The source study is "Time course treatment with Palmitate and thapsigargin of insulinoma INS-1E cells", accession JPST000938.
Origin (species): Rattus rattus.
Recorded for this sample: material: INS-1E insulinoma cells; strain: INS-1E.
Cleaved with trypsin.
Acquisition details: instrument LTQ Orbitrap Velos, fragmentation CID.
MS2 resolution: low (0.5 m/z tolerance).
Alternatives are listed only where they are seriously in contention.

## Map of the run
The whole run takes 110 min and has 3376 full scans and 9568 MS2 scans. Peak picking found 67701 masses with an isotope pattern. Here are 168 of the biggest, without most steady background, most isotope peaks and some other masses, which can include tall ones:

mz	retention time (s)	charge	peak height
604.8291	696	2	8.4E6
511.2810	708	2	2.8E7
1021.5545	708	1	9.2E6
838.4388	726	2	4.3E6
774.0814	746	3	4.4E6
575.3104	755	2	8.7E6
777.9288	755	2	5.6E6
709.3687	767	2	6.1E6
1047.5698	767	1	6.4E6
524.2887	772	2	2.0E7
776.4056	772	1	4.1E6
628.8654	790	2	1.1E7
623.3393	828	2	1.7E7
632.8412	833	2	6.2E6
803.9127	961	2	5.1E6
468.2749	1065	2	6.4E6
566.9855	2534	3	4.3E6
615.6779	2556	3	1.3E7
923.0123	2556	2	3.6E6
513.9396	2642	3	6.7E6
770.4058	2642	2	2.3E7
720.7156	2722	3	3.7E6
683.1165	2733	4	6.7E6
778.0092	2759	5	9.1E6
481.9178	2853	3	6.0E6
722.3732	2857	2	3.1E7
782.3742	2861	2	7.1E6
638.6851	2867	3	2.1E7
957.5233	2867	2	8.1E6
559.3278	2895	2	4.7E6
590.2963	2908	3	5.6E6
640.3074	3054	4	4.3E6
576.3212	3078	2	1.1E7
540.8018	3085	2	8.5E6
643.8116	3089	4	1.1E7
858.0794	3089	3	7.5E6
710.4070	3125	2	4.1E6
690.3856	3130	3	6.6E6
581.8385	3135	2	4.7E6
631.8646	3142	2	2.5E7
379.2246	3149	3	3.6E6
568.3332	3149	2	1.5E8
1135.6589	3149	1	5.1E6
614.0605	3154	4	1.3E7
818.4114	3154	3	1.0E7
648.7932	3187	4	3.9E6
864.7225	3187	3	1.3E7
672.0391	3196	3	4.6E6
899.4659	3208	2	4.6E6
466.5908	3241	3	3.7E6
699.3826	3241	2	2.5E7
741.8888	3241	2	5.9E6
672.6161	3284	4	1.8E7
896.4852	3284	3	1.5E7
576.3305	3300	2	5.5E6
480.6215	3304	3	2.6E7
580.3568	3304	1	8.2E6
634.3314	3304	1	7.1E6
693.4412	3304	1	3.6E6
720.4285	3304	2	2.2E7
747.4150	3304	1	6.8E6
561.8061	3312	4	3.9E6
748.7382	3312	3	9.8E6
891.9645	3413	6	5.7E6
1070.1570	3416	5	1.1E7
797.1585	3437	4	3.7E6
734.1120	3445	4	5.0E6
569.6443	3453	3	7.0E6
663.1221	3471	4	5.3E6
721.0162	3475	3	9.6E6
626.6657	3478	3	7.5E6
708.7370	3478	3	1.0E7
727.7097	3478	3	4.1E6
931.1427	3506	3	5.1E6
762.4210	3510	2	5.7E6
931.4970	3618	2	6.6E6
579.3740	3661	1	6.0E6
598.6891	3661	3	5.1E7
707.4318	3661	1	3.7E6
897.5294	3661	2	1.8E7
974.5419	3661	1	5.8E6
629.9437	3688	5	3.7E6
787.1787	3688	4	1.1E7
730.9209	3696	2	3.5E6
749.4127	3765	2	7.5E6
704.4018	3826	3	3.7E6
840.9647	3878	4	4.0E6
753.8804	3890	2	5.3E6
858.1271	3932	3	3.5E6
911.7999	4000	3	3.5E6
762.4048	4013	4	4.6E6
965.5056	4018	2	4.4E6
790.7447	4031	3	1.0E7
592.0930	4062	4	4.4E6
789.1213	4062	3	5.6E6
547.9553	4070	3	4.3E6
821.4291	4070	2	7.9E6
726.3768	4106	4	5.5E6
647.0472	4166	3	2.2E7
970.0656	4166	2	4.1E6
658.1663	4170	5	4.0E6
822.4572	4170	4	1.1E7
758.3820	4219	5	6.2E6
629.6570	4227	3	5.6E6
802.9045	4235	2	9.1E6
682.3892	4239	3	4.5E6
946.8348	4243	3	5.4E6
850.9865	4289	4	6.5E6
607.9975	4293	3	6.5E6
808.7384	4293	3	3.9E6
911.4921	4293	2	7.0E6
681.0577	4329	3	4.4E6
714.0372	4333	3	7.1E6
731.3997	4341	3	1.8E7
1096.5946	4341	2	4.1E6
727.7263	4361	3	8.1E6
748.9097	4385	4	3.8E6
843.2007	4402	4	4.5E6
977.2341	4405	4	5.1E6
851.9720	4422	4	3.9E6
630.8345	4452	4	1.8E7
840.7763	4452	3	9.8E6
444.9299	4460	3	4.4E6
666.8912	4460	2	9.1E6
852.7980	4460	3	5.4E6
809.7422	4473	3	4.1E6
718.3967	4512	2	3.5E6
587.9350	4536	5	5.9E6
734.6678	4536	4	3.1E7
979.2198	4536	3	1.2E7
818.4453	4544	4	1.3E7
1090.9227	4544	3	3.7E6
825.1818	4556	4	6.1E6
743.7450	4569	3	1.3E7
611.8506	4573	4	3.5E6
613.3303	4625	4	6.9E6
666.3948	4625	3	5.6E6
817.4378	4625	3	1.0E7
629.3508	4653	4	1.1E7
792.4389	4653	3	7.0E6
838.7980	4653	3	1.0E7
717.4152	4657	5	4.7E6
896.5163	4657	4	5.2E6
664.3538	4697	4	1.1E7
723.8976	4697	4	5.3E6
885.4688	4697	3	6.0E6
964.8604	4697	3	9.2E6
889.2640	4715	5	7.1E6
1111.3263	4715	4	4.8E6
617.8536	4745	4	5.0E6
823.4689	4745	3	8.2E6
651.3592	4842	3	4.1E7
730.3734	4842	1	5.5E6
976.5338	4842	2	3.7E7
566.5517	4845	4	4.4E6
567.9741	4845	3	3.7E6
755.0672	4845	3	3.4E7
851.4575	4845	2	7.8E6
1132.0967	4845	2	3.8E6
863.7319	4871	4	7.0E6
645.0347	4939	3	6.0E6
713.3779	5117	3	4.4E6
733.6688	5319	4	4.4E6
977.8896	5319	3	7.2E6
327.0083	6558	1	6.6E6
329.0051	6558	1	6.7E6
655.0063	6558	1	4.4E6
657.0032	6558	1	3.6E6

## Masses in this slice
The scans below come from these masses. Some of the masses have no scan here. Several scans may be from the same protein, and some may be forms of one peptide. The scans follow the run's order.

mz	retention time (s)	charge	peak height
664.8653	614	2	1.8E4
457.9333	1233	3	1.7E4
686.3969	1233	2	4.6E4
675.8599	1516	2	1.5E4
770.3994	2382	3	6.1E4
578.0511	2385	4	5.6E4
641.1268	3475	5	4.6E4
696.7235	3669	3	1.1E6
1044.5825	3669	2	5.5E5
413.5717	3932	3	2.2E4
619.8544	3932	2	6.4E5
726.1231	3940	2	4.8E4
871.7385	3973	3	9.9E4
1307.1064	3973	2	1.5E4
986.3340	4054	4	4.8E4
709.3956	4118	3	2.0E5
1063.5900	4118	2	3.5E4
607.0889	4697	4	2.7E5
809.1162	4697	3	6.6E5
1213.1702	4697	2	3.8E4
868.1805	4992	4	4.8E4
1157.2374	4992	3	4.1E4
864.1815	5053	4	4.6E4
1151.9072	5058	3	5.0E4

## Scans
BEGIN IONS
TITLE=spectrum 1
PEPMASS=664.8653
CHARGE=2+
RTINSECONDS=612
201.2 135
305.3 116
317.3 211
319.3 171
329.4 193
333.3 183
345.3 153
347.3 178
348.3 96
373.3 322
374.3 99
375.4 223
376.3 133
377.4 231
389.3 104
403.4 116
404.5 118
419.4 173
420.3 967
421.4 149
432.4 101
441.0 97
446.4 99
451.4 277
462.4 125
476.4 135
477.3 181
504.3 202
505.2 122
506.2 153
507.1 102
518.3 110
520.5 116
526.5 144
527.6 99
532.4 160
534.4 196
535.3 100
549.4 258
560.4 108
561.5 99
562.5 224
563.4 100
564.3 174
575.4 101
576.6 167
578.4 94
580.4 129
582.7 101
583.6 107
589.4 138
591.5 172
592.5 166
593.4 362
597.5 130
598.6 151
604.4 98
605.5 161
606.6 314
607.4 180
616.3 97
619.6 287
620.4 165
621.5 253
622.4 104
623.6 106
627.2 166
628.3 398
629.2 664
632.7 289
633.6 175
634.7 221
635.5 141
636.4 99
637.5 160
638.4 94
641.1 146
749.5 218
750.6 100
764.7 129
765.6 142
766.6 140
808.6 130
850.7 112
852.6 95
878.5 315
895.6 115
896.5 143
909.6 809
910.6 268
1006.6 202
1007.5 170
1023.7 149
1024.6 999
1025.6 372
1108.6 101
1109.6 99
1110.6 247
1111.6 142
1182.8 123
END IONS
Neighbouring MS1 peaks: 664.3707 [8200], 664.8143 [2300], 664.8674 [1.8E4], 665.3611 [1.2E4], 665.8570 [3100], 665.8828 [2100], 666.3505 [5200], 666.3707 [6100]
Putative peptide: (itraq8)-DGSGQEK(itraq8) (confidence 98%)
Source protein: RCG40097 (Rras2, F7ESH4, Rattus norvegicus)
Fragment ions:
420.3  b1
421.4  b1 isotope
451.4  y1
477.3  b2
564.3  b3
580.4  y2
621.5  b4
622.4  b4 isotope
749.5  b5
750.6  b5 isotope
765.6  y4
852.6  y5
878.5  b6
909.6  y6
910.6  y6 isotope

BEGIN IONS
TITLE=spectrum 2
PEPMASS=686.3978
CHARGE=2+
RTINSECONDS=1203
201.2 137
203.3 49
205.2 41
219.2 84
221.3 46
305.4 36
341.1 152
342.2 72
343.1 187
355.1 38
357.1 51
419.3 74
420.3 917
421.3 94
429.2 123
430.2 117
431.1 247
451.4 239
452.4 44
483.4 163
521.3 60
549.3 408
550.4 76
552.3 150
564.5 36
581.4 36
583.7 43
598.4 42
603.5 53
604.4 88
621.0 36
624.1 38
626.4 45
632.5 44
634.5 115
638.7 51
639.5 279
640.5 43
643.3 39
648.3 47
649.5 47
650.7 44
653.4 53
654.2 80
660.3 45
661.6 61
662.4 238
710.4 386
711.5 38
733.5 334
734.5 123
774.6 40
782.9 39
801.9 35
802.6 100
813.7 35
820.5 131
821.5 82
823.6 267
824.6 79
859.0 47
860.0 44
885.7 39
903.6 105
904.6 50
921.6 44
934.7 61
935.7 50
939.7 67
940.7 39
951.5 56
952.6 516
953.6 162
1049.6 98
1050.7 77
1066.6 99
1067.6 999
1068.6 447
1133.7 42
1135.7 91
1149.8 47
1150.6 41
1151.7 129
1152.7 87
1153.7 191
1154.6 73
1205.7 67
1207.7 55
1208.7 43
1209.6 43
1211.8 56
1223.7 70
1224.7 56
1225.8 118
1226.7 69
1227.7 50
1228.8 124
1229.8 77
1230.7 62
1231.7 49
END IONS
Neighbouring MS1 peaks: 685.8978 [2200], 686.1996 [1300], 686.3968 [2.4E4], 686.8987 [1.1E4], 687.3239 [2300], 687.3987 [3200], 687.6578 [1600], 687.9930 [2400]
Putative peptide: (itraq8)-DELASTK(itraq8) (confidence 99%)
Source protein: B-cell receptor-associated protein (Bcap31, A0A0G2JXK2, Rattus norvegicus)
Fragment ions:
420.3  b1
421.3  b1 isotope
451.4  y1
452.4  y1 isotope
521.3  a2
549.3  b2
550.4  b2 isotope
552.3  y2
634.5  a3
639.5  y3
640.5  y3 isotope
662.4  b3
710.4  y4
711.5  y4 isotope
733.5  b4
734.5  b4 isotope
820.5  b5
821.5  b5 isotope
823.6  y5
824.6  y5 isotope
903.6  b6-H2O
904.6  b6-H2O isotope
921.6  b6
934.7  y6-H2O
952.6  y6
953.6  y6 isotope

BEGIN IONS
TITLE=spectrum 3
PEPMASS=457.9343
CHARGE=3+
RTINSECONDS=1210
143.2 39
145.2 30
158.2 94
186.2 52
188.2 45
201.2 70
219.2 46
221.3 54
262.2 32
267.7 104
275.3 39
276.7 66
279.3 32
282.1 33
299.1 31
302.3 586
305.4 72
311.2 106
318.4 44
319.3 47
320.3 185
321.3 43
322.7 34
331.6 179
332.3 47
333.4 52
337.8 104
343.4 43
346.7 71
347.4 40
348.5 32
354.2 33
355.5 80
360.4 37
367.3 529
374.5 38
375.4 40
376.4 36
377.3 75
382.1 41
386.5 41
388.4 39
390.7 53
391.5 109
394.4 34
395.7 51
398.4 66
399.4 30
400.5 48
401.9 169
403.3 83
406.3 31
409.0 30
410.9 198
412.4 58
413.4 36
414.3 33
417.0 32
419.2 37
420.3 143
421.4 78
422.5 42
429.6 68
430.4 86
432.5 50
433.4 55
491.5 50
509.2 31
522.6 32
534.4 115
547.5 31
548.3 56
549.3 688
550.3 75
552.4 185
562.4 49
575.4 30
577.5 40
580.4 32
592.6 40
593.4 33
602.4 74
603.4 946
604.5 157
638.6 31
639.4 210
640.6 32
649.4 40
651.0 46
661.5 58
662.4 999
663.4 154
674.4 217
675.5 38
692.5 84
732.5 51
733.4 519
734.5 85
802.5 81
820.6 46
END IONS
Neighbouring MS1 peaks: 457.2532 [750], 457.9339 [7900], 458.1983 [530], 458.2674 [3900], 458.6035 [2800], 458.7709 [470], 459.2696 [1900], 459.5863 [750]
The same neutral mass as scan 2, at another charge and at about the same time. The peaks in common include scan 2's b1, b2, b3, b4, b5, y2 and y3.
Putative peptide: (itraq8)-DELASTK(itraq8) (confidence 98%)
Source protein: B-cell receptor-associated protein (Bcap31, A0A0G2JXK2, Rattus norvegicus)
Fragment ions:
320.3  y3++
367.3  b4++
401.9  b5-H2O++
403.3  y5-H2O++
410.9  b5++
420.3  b1
534.4  y2-H2O
549.3  b2
550.3  b2 isotope
552.4  y2
639.4  y3
640.6  y3 isotope
662.4  b3
663.4  b3 isotope
692.5  y4-H2O
733.4  b4
734.5  b4 isotope
820.6  b5

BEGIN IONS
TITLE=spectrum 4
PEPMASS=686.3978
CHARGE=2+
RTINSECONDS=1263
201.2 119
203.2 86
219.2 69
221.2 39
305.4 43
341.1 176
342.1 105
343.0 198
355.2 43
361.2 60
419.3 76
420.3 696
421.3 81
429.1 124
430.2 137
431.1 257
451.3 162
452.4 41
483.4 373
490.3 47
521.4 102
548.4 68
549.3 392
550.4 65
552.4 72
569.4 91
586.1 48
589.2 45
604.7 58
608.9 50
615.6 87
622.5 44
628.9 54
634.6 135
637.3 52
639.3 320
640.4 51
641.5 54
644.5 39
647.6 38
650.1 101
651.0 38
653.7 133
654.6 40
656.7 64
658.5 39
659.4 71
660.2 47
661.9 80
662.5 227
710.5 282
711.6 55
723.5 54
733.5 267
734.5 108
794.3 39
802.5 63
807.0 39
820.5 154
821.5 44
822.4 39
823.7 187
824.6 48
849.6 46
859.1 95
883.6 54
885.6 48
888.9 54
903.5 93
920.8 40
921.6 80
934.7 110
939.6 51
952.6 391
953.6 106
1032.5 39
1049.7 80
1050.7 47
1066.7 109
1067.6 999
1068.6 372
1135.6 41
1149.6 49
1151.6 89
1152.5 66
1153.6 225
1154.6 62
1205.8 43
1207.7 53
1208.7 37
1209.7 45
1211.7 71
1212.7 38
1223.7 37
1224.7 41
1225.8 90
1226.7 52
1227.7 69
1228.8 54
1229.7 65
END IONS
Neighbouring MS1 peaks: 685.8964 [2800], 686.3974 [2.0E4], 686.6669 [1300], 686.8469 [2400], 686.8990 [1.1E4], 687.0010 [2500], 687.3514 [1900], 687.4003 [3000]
Same precursor as scan 2. Recurring here: that scan's b5, b6, y1, y2, y3, y4, y5 and y6.
Putative peptide: (itraq8)-DELASTK(itraq8) (confidence 99%)
Source protein: B-cell receptor-associated protein (Bcap31, A0A0G2JXK2, Rattus norvegicus)
Fragment ions:
420.3  b1
421.3  b1 isotope
451.3  y1
452.4  y1 isotope
521.4  a2
549.3  b2
550.4  b2 isotope
552.4  y2
622.5  y3-NH3
634.6  a3
639.3  y3
640.4  y3 isotope
644.5  b3-H2O
662.5  b3
710.5  y4
711.6  y4 isotope
733.5  b4
734.5  b4 isotope
802.5  b5-H2O
820.5  b5
821.5  b5 isotope
823.7  y5
824.6  y5 isotope
903.5  b6-H2O
921.6  b6
934.7  y6-H2O
952.6  y6
953.6  y6 isotope

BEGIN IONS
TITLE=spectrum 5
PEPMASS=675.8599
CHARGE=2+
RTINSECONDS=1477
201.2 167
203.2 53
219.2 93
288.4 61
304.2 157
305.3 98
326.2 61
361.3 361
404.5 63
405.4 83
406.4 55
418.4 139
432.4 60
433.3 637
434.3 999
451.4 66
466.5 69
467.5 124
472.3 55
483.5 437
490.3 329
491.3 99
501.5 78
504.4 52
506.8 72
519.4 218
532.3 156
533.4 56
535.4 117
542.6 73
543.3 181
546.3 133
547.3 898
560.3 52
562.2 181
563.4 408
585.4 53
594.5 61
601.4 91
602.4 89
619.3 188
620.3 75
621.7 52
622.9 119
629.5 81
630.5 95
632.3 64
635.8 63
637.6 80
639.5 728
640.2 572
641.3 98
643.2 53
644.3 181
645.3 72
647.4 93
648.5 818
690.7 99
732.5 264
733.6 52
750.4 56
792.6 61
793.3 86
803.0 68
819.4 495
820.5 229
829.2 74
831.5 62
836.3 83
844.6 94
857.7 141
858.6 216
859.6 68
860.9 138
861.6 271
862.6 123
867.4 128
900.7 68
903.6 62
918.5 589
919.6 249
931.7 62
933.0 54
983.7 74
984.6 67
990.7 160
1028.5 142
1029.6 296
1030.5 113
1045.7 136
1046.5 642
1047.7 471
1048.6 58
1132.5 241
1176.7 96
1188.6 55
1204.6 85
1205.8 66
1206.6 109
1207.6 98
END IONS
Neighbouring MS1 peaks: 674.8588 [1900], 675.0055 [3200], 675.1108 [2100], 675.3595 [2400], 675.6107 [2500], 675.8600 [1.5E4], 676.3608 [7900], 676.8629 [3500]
Putative peptide: (itraq8)-QVSIEEGER (confidence 99%)
Source protein: Ras-related protein Rab-6A (Rab6a, Q9WVB1, Rattus norvegicus)
Fragment ions:
304.2  y2
361.3  y3
405.4  a1
433.3  b1
472.3  y4-H2O
490.3  y4
491.3  y4 isotope
504.4  a2
532.3  b2
533.4  b2 isotope
601.4  b3-H2O
619.3  y5 or b3
732.5  b4
733.6  b4 isotope
819.4  y7
820.5  y7 isotope
844.6  b5-NH3
861.6  b5
862.6  b5 isotope
918.5  y8
919.6  y8 isotope
990.7  b6
1029.6  b7-H2O
1030.5  b7-H2O isotope
1176.7  b8

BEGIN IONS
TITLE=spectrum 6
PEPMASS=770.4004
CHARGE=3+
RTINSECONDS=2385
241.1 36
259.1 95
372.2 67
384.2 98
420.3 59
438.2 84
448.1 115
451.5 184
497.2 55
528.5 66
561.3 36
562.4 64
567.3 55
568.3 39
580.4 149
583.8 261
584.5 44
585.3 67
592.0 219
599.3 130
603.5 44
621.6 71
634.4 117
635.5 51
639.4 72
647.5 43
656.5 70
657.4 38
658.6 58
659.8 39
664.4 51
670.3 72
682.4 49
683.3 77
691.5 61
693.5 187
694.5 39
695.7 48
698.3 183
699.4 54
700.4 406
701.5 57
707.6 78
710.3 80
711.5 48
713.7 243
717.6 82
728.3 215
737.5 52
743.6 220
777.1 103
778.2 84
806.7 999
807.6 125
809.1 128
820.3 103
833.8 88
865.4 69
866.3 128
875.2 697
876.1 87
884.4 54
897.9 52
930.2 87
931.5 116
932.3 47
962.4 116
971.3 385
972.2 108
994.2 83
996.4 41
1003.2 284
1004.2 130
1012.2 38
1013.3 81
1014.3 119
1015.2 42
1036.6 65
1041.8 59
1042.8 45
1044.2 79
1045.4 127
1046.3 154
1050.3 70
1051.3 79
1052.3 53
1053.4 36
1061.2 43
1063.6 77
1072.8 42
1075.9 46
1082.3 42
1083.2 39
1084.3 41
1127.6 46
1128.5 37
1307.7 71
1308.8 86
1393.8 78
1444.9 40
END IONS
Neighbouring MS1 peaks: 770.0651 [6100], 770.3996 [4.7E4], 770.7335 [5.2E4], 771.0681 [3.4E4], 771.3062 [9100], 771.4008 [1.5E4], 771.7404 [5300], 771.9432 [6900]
Putative peptide: (ac)-M(ox)EELHGENEGK(itraq8)LEK(itraq8) (confidence 99%)
Source protein: Transcription elongation factor A like 3 (Tceal6, M0RBL8, Rattus norvegicus)
Fragment ions:
448.1  b3
451.5  y1
561.3  b4
562.4  y2-H2O
580.4  y2
583.8  b10-H2O++ or y10+++
592.0  y5++
693.5  y3
694.5  y3 isotope
698.3  b5
699.4  b5 isotope
713.7  y7++
806.7  y9++
809.1  b11++
865.4  b12++
866.3  y10-H2O++ or b7-H2O
875.2  y10++
884.4  b7
930.2  b13++
931.5  y11++
996.4  y12++
1127.6  b9
1128.5  b9 isotope

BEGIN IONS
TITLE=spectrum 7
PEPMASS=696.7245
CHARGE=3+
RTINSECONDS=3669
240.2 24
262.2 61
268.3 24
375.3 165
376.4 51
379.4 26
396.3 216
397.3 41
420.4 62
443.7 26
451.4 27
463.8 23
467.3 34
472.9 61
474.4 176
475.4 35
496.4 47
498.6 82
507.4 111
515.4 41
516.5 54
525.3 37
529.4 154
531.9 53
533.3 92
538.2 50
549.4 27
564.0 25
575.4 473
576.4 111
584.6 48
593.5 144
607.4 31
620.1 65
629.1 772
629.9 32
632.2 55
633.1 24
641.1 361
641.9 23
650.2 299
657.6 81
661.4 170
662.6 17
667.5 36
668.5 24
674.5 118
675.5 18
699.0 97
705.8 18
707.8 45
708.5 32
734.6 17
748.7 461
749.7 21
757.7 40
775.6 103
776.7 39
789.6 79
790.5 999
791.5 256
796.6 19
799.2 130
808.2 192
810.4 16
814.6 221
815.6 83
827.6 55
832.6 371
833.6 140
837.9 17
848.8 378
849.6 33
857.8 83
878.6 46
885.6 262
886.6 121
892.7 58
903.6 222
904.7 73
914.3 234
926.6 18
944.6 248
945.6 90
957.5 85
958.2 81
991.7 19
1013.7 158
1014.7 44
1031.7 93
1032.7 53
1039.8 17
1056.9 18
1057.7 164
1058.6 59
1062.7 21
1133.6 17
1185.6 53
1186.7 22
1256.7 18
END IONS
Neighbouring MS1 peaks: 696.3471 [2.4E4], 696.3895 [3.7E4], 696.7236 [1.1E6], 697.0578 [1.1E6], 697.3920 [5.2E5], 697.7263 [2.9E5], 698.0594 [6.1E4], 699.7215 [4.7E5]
Putative peptide: (itraq8)-DIQEPGLQAGTVTVISR (confidence 99%)
Source protein: Nectin cell adhesion molecule 2 (Nectin2, Q5FVC5, Rattus norvegicus)
Fragment ions:
262.2  y2
375.3  y3
376.4  y3 isotope
420.4  b1
474.4  y4
475.4  y4 isotope
507.4  y10-H2O++
515.4  b2-H2O
516.5  y10++
529.4  b7++
533.3  b2
575.4  y5
576.4  y5 isotope
593.5  b8++
629.1  b9++
641.1  y13-H2O++
650.2  y13++
657.6  b10++ or y6-NH3
661.4  b3
662.6  b3 isotope
674.5  y6
675.5  y6 isotope
699.0  b11-H2O++
748.7  b12-H2O++
775.6  y7
776.7  y7 isotope
790.5  b4
791.5  b4 isotope
799.2  b13-H2O++
808.2  b13++
814.6  y8-H2O
815.6  y8-H2O isotope
832.6  y8
833.6  y8 isotope
848.8  b14-H2O++
857.8  b14++
885.6  y9-H2O
886.6  y9-H2O isotope
903.6  y9
904.7  y9 isotope
914.3  b15++
944.6  b6
945.6  b6 isotope
1013.7  y10-H2O
1031.7  y10
1032.7  y10 isotope
1057.7  b7
1058.6  b7 isotope
1185.6  b8
1186.7  b8 isotope
1256.7  b9

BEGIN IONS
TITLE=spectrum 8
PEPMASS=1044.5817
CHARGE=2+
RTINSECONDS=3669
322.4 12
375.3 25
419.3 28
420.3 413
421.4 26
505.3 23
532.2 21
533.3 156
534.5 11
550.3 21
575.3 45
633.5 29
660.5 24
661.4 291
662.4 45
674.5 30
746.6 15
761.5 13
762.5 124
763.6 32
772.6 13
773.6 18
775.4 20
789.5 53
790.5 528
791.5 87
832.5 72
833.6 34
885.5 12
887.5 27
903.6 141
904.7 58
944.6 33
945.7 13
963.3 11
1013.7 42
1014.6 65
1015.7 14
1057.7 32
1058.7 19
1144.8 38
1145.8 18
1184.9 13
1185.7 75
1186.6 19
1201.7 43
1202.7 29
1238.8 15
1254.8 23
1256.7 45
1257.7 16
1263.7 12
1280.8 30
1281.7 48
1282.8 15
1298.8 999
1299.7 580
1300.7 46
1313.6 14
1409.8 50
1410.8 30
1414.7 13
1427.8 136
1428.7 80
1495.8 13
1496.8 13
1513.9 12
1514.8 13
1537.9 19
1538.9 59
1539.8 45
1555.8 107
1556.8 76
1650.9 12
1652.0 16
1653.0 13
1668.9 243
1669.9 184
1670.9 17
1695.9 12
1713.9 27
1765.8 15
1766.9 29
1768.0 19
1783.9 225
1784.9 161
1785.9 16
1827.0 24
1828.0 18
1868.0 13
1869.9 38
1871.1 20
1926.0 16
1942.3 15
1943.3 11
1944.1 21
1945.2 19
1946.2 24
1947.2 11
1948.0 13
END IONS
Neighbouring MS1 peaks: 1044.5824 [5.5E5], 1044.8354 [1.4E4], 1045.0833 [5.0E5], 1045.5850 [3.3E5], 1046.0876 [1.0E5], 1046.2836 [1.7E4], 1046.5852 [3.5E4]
The same neutral mass as scan 7, in a different charge state and at about the same time. Recurring here: scan 7's b7, b8, b9, y3, y5, y6, y8 and y9.
Putative peptide: (itraq8)-DIQEPGLQAGTVTVISR (confidence 99%)
Source protein: Nectin cell adhesion molecule 2 (Nectin2, Q5FVC5, Rattus norvegicus)
Fragment ions:
375.3  y3
420.3  b1
421.4  b1 isotope
505.3  a2
533.3  b2
534.5  b2 isotope
575.3  y5
633.5  a3
661.4  b3
662.4  b3 isotope
674.5  y6
762.5  a4
790.5  b4
791.5  b4 isotope
832.5  y8
833.6  y8 isotope
887.5  b5
903.6  y9
904.7  y9 isotope
944.6  b6
945.7  b6 isotope
1013.7  y10-H2O
1014.6  y10-NH3
1015.7  y10-NH3 isotope
1057.7  b7
1058.7  b7 isotope
1144.8  y11
1145.8  y11 isotope
1185.7  b8
1186.6  b8 isotope
1201.7  y12
1202.7  y12 isotope
1256.7  b9
1257.7  b9 isotope
1280.8  y13-H2O
1281.7  y13-NH3
1282.8  y13-NH3 isotope
1298.8  y13
1299.7  y13 isotope
1409.8  y14-H2O
1427.8  y14
1428.7  y14 isotope
1513.9  b12
1514.8  b12 isotope
1538.9  y15-NH3
1539.8  y15-NH3 isotope
1555.8  y15
1556.8  y15 isotope
1668.9  y16
1669.9  y16 isotope
1713.9  b14
1827.0  b15
1828.0  b15 isotope

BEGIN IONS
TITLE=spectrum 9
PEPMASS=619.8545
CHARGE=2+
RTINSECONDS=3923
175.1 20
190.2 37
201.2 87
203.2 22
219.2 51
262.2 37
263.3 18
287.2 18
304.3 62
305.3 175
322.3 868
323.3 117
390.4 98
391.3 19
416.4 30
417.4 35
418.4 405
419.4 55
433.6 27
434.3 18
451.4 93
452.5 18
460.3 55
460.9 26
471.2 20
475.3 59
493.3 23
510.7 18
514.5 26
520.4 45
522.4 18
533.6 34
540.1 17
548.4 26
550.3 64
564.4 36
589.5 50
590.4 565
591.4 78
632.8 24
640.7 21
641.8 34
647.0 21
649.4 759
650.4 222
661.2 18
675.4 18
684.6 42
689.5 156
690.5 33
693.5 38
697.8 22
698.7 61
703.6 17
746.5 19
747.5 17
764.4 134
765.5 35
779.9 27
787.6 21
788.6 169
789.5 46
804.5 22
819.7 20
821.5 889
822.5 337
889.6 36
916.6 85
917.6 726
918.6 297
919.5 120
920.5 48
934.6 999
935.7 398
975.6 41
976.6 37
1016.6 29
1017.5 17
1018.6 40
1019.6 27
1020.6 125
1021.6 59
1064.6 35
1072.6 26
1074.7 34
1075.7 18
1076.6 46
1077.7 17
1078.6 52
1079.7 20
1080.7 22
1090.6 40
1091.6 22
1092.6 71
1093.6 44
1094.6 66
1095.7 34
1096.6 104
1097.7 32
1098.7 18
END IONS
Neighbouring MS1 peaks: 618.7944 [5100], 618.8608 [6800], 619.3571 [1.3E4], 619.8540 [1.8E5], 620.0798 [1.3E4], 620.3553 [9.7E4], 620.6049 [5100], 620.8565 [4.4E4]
Putative peptide: (itraq8)-IGDVVEFR (confidence 99%)
Source protein: NADH-cytochrome b5 reductase 1 (Cyb5r1, Q5EB81, Rattus norvegicus)
Fragment ions:
175.1  y1
304.3  y2-H2O
305.3  y2-NH3
322.3  y2
390.4  a1
418.4  b1
419.4  b1 isotope
451.4  y3
452.5  y3 isotope
475.3  b2
550.3  y4
590.4  b3
591.4  b3 isotope
649.4  y5
650.4  y5 isotope
689.5  b4
690.5  b4 isotope
764.4  y6
765.5  y6 isotope
788.6  b5
789.5  b5 isotope
804.5  y7-NH3
821.5  y7
822.5  y7 isotope
889.6  a6
917.6  b6
918.6  b6 isotope
1064.6  b7

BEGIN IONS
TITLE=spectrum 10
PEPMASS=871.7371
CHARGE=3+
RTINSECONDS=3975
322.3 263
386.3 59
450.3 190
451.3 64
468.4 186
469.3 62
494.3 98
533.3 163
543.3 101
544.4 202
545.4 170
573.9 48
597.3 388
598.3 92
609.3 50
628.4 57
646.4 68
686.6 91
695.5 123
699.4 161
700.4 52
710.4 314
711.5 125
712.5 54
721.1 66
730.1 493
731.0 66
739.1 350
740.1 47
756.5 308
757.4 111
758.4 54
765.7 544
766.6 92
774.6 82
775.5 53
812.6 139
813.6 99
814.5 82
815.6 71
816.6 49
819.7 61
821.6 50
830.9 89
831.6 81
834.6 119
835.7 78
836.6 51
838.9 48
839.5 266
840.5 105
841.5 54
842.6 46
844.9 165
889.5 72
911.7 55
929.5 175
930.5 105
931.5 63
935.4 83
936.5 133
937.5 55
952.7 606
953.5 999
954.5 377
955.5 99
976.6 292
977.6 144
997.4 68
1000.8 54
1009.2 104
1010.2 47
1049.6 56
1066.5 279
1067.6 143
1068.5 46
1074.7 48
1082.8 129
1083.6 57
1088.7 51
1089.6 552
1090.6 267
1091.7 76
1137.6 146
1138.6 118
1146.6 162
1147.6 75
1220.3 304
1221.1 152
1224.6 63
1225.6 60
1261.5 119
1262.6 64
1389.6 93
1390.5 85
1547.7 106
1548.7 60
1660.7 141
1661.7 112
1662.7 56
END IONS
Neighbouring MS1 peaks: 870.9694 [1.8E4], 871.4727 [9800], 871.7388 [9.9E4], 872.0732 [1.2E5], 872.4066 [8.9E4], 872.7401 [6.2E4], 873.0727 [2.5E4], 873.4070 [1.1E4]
Putative peptide: (itraq8)-YC(cam)AYNIGDQSAINELM(ox)QM(ox)R (confidence 99%)
Source protein: Signal recognition particle subunit SRP68 (Srp68, A0A8I6G2B2, Rattus norvegicus)
Fragment ions:
322.3  y2
450.3  y3
451.3  y3 isotope
468.4  b1
469.3  b1 isotope
597.3  y4
598.3  y4 isotope
628.4  b2
686.6  b9-H2O++
695.5  b9++
699.4  b3
700.4  b3 isotope
710.4  y5
711.5  y5 isotope
730.1  b10-H2O++
739.1  b10++
765.7  b11-H2O++
774.6  b11++
819.7  y14++
830.9  b12++
839.5  y6
840.5  y6 isotope
935.4  y7-H2O
936.5  y7-NH3
937.5  y7-NH3 isotope
952.7  b14++
953.5  y7
954.5  y7 isotope
976.6  b5
977.6  b5 isotope
1009.2  b15++
1049.6  y8-NH3
1066.5  y8
1067.6  y8 isotope
1082.8  b16++
1089.6  b6
1090.6  b6 isotope
1137.6  y9 or b17-H2O++
1146.6  b7
1147.6  b7 isotope
1220.3  b18++
1224.6  y10
1225.6  y10 isotope
1261.5  b8
1262.6  b8 isotope
1547.7  b11
1548.7  b11 isotope

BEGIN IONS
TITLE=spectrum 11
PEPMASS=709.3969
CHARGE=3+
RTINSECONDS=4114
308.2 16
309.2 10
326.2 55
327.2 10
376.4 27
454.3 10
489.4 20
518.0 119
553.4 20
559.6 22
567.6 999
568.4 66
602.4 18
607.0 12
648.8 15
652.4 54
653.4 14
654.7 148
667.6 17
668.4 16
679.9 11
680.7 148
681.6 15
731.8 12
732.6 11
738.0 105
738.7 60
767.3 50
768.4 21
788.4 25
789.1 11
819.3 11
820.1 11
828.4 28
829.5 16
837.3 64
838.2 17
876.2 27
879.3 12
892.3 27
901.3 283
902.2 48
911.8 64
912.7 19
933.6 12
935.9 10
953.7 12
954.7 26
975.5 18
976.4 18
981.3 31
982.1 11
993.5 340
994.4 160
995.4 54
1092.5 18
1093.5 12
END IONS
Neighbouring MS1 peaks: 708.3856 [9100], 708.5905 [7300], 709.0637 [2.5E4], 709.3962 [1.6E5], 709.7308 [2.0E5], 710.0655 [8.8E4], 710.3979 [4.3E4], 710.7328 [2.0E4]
Putative peptide: (itraq8)-AILK(itraq8)VPEDPTQC(cam)F (confidence 99%)
Source protein: NADH-cytochrome b5 reductase 1 (Cyb5r1, Q5EB81, Rattus norvegicus)
Fragment ions:
326.2  y2
376.4  b1
518.0  b4++
567.6  b5++
652.4  y5
653.4  y5 isotope
680.7  b7++
738.0  b8++
767.3  y6
768.4  y6 isotope
837.3  b10++
876.2  y12++
892.3  b11-H2O++
901.3  b11++
981.3  b12++
993.5  y8
994.4  y8 isotope

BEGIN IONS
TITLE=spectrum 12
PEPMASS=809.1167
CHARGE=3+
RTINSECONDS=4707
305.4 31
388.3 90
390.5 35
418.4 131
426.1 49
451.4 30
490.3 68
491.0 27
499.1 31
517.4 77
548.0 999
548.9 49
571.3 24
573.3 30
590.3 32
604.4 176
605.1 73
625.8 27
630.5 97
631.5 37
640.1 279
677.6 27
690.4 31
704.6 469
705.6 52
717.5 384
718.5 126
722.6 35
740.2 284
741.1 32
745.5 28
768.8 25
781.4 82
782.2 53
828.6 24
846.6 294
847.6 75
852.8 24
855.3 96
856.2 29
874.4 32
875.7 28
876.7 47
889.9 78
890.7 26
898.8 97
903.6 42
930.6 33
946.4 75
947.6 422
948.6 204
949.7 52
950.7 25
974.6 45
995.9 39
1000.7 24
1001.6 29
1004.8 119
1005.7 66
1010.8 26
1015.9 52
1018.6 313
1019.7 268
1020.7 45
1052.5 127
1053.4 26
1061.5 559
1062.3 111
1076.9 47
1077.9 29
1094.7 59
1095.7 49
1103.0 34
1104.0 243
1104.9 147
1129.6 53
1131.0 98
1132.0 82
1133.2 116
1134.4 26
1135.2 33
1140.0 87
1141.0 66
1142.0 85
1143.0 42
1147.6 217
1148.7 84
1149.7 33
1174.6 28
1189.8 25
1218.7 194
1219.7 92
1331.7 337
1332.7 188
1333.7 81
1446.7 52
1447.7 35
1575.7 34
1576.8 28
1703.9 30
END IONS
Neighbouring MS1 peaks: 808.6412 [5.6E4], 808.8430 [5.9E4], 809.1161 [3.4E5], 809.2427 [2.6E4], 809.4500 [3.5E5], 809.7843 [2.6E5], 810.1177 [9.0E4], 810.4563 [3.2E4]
Putative peptide: (itraq8)-LK(itraq8)EDLAEATESLENVR (confidence 99%)
Source protein: Calcium uniporter protein (Mcub, A6HVQ8, Rattus norvegicus)
Fragment ions:
388.3  y3
390.5  a1
418.4  b1
517.4  y4
548.0  b4++
604.4  b5++
630.5  y5
631.5  y5 isotope
640.1  b6++
704.6  b7++
717.5  y6
718.5  y6 isotope
740.2  b8++
828.6  y7-H2O
846.6  y7
847.6  y7 isotope
855.3  b10++
898.8  b11++
947.6  y8
948.6  y8 isotope
1001.6  y9-NH3
1004.8  y15++
1018.6  y9
1094.7  b4
1095.7  b4 isotope
1129.6  y10-H2O
1147.6  y10
1148.7  y10 isotope
1189.8  b5-H2O
1218.7  y11
1219.7  y11 isotope
1331.7  y12
1332.7  y12 isotope

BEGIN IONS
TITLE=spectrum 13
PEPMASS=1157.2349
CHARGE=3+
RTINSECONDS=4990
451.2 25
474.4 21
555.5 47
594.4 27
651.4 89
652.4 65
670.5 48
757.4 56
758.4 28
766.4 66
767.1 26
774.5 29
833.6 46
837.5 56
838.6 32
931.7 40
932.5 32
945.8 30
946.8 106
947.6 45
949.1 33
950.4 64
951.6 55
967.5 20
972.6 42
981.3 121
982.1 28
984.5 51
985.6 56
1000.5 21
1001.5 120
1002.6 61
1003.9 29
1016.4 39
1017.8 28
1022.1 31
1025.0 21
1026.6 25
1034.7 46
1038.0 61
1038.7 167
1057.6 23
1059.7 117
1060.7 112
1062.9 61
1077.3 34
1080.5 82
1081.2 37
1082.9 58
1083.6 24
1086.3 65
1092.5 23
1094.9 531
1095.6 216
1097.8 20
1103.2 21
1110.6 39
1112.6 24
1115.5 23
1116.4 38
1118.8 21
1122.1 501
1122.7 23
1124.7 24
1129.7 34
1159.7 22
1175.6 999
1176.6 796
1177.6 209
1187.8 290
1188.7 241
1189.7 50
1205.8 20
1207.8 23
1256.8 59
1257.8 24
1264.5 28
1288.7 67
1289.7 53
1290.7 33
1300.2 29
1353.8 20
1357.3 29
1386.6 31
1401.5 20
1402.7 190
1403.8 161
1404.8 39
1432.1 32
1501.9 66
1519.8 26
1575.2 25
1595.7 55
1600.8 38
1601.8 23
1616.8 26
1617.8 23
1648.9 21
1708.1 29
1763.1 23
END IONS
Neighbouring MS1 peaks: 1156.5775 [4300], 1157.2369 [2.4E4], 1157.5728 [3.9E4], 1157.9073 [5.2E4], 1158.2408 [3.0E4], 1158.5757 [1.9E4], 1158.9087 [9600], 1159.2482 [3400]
Putative peptide: (itraq8)-HLDYLIQC(cam)TNEM(diox)NVNIPQLADSLFER (confidence 85%)
Source protein: Phosphatidylinositol-binding clathrin assembly protein (Picalm, O55012, Rattus norvegicus)
Fragment ions:
555.5  b2
651.4  y5
670.5  b3
766.4  y6
837.5  y7
838.6  y7 isotope
946.8  b5
947.6  b5 isotope
1034.7  b14++
1059.7  b6
1175.6  y10
1176.6  y10 isotope
1187.8  b7 or b17-H2O++
1288.7  y11
1289.7  y11 isotope
1402.7  y12
1403.8  y12 isotope
1501.9  y13

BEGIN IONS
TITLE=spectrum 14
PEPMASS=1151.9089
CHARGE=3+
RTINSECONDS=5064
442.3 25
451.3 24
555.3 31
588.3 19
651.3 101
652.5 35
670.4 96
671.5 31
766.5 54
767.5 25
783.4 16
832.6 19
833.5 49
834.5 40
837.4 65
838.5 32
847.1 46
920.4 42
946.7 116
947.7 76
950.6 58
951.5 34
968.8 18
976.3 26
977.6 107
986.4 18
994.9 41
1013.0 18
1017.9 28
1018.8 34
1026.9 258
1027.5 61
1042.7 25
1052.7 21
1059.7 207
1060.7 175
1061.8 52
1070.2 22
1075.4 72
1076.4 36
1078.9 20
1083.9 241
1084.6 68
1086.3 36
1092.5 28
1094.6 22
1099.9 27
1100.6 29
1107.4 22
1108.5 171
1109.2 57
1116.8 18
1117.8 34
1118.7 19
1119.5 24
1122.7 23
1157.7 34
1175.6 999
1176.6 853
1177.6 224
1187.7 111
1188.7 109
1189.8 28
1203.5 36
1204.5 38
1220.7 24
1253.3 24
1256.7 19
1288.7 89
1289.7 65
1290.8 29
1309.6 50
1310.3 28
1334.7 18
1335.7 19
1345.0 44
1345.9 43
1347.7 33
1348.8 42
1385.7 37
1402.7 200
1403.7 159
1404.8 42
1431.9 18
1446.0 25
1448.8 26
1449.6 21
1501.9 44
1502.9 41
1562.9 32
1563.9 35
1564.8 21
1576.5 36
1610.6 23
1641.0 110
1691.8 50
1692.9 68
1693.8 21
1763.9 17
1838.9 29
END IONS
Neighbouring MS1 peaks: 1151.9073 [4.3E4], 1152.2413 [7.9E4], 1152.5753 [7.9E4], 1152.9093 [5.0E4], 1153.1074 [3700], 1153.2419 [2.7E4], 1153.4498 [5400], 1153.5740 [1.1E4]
Relative to scan 13, this peptide measures about 15.98 Da lighter. Recurring here: scan 13's b6, y5, y6, y7, y10, y11, y12 and y13. Shifted by that mass, divided by the ion's charge: scan 13's b14++ to 1026.9.
Putative peptide: (itraq8)-HLDYLIQC(cam)TNEM(ox)NVNIPQLADSLFER (confidence 99%)
Source protein: Phosphatidylinositol-binding clathrin assembly protein (Picalm, O55012, Rattus norvegicus)
Fragment ions:
442.3  b1
451.3  y3
555.3  b2
651.3  y5
670.4  b3
671.5  b3 isotope
766.5  y6
767.5  y6 isotope
833.5  b4
837.4  y7
838.5  y7 isotope
946.7  y16++ or b5
950.6  y8
951.5  y8 isotope
1026.9  b14++
1059.7  b6
1060.7  b6 isotope
1083.9  b15++
1157.7  y10-H2O
1175.6  y10
1176.6  y10 isotope
1187.7  b7
1288.7  y11
1289.7  y11 isotope
1347.7  b8
1385.7  y12-NH3
1402.7  y12
1403.7  y12 isotope
1448.8  b9
1449.6  b9 isotope
1501.9  y13
1502.9  y13 isotope
1562.9  b10
1563.9  b10 isotope
1691.8  b11
1838.9  b12

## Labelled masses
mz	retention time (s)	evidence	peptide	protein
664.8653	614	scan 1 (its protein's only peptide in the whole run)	(itraq8)-DGSGQEK(itraq8)	Rras2 (rests on one peptide)
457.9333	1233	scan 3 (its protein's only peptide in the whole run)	(itraq8)-DELASTK(itraq8)	Bcap31 (rests on one peptide)
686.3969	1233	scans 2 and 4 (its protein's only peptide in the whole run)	(itraq8)-DELASTK(itraq8)	Bcap31 (rests on one peptide)
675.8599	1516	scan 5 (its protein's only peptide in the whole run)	(itraq8)-QVSIEEGER	Rab6a (rests on one peptide)
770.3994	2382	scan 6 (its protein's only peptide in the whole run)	(ac)-M(ox)EELHGENEGK(itraq8)LEK(itraq8)	Tceal6 (rests on one peptide)
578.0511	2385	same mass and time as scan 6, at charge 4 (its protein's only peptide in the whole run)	(ac)-M(ox)EELHGENEGK(itraq8)LEK(itraq8)	Tceal6 (rests on one peptide)
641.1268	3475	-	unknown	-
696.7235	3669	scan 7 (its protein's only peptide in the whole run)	(itraq8)-DIQEPGLQAGTVTVISR	Nectin2 (rests on one peptide)
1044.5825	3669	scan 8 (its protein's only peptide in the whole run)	(itraq8)-DIQEPGLQAGTVTVISR	Nectin2 (rests on one peptide)
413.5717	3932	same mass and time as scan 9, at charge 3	(itraq8)-IGDVVEFR	Cyb5r1
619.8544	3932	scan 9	(itraq8)-IGDVVEFR	Cyb5r1
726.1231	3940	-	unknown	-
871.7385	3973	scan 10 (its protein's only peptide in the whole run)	(itraq8)-YC(cam)AYNIGDQSAINELM(ox)QM(ox)R	Srp68 (rests on one peptide)
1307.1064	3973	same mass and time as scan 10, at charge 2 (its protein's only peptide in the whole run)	(itraq8)-YC(cam)AYNIGDQSAINELM(ox)QM(ox)R	Srp68 (rests on one peptide)
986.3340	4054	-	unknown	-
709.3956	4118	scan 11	(itraq8)-AILK(itraq8)VPEDPTQC(cam)F	Cyb5r1
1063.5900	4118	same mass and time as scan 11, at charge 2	(itraq8)-AILK(itraq8)VPEDPTQC(cam)F	Cyb5r1
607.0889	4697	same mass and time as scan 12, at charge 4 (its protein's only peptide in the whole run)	(itraq8)-LK(itraq8)EDLAEATESLENVR	Mcub (rests on one peptide)
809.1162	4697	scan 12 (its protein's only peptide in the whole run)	(itraq8)-LK(itraq8)EDLAEATESLENVR	Mcub (rests on one peptide)
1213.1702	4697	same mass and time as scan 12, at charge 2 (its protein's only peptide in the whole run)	(itraq8)-LK(itraq8)EDLAEATESLENVR	Mcub (rests on one peptide)
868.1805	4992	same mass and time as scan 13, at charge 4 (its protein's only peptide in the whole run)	(itraq8)-HLDYLIQC(cam)TNEM(diox)NVNIPQLADSLFER	Picalm (rests on one peptide)
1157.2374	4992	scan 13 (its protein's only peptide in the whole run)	(itraq8)-HLDYLIQC(cam)TNEM(diox)NVNIPQLADSLFER	Picalm (rests on one peptide)
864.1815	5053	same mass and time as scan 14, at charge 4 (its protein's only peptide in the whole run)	(itraq8)-HLDYLIQC(cam)TNEM(ox)NVNIPQLADSLFER	Picalm (rests on one peptide)
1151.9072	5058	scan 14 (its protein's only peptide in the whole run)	(itraq8)-HLDYLIQC(cam)TNEM(ox)NVNIPQLADSLFER	Picalm (rests on one peptide)

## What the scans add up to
- Scans 9 and 11: 2 peptides of NADH-cytochrome b5 reductase 1 (Cyb5r1, Q5EB81, Rattus norvegicus). These scans cover residues 140-147 and 197-209 of its 305 residues.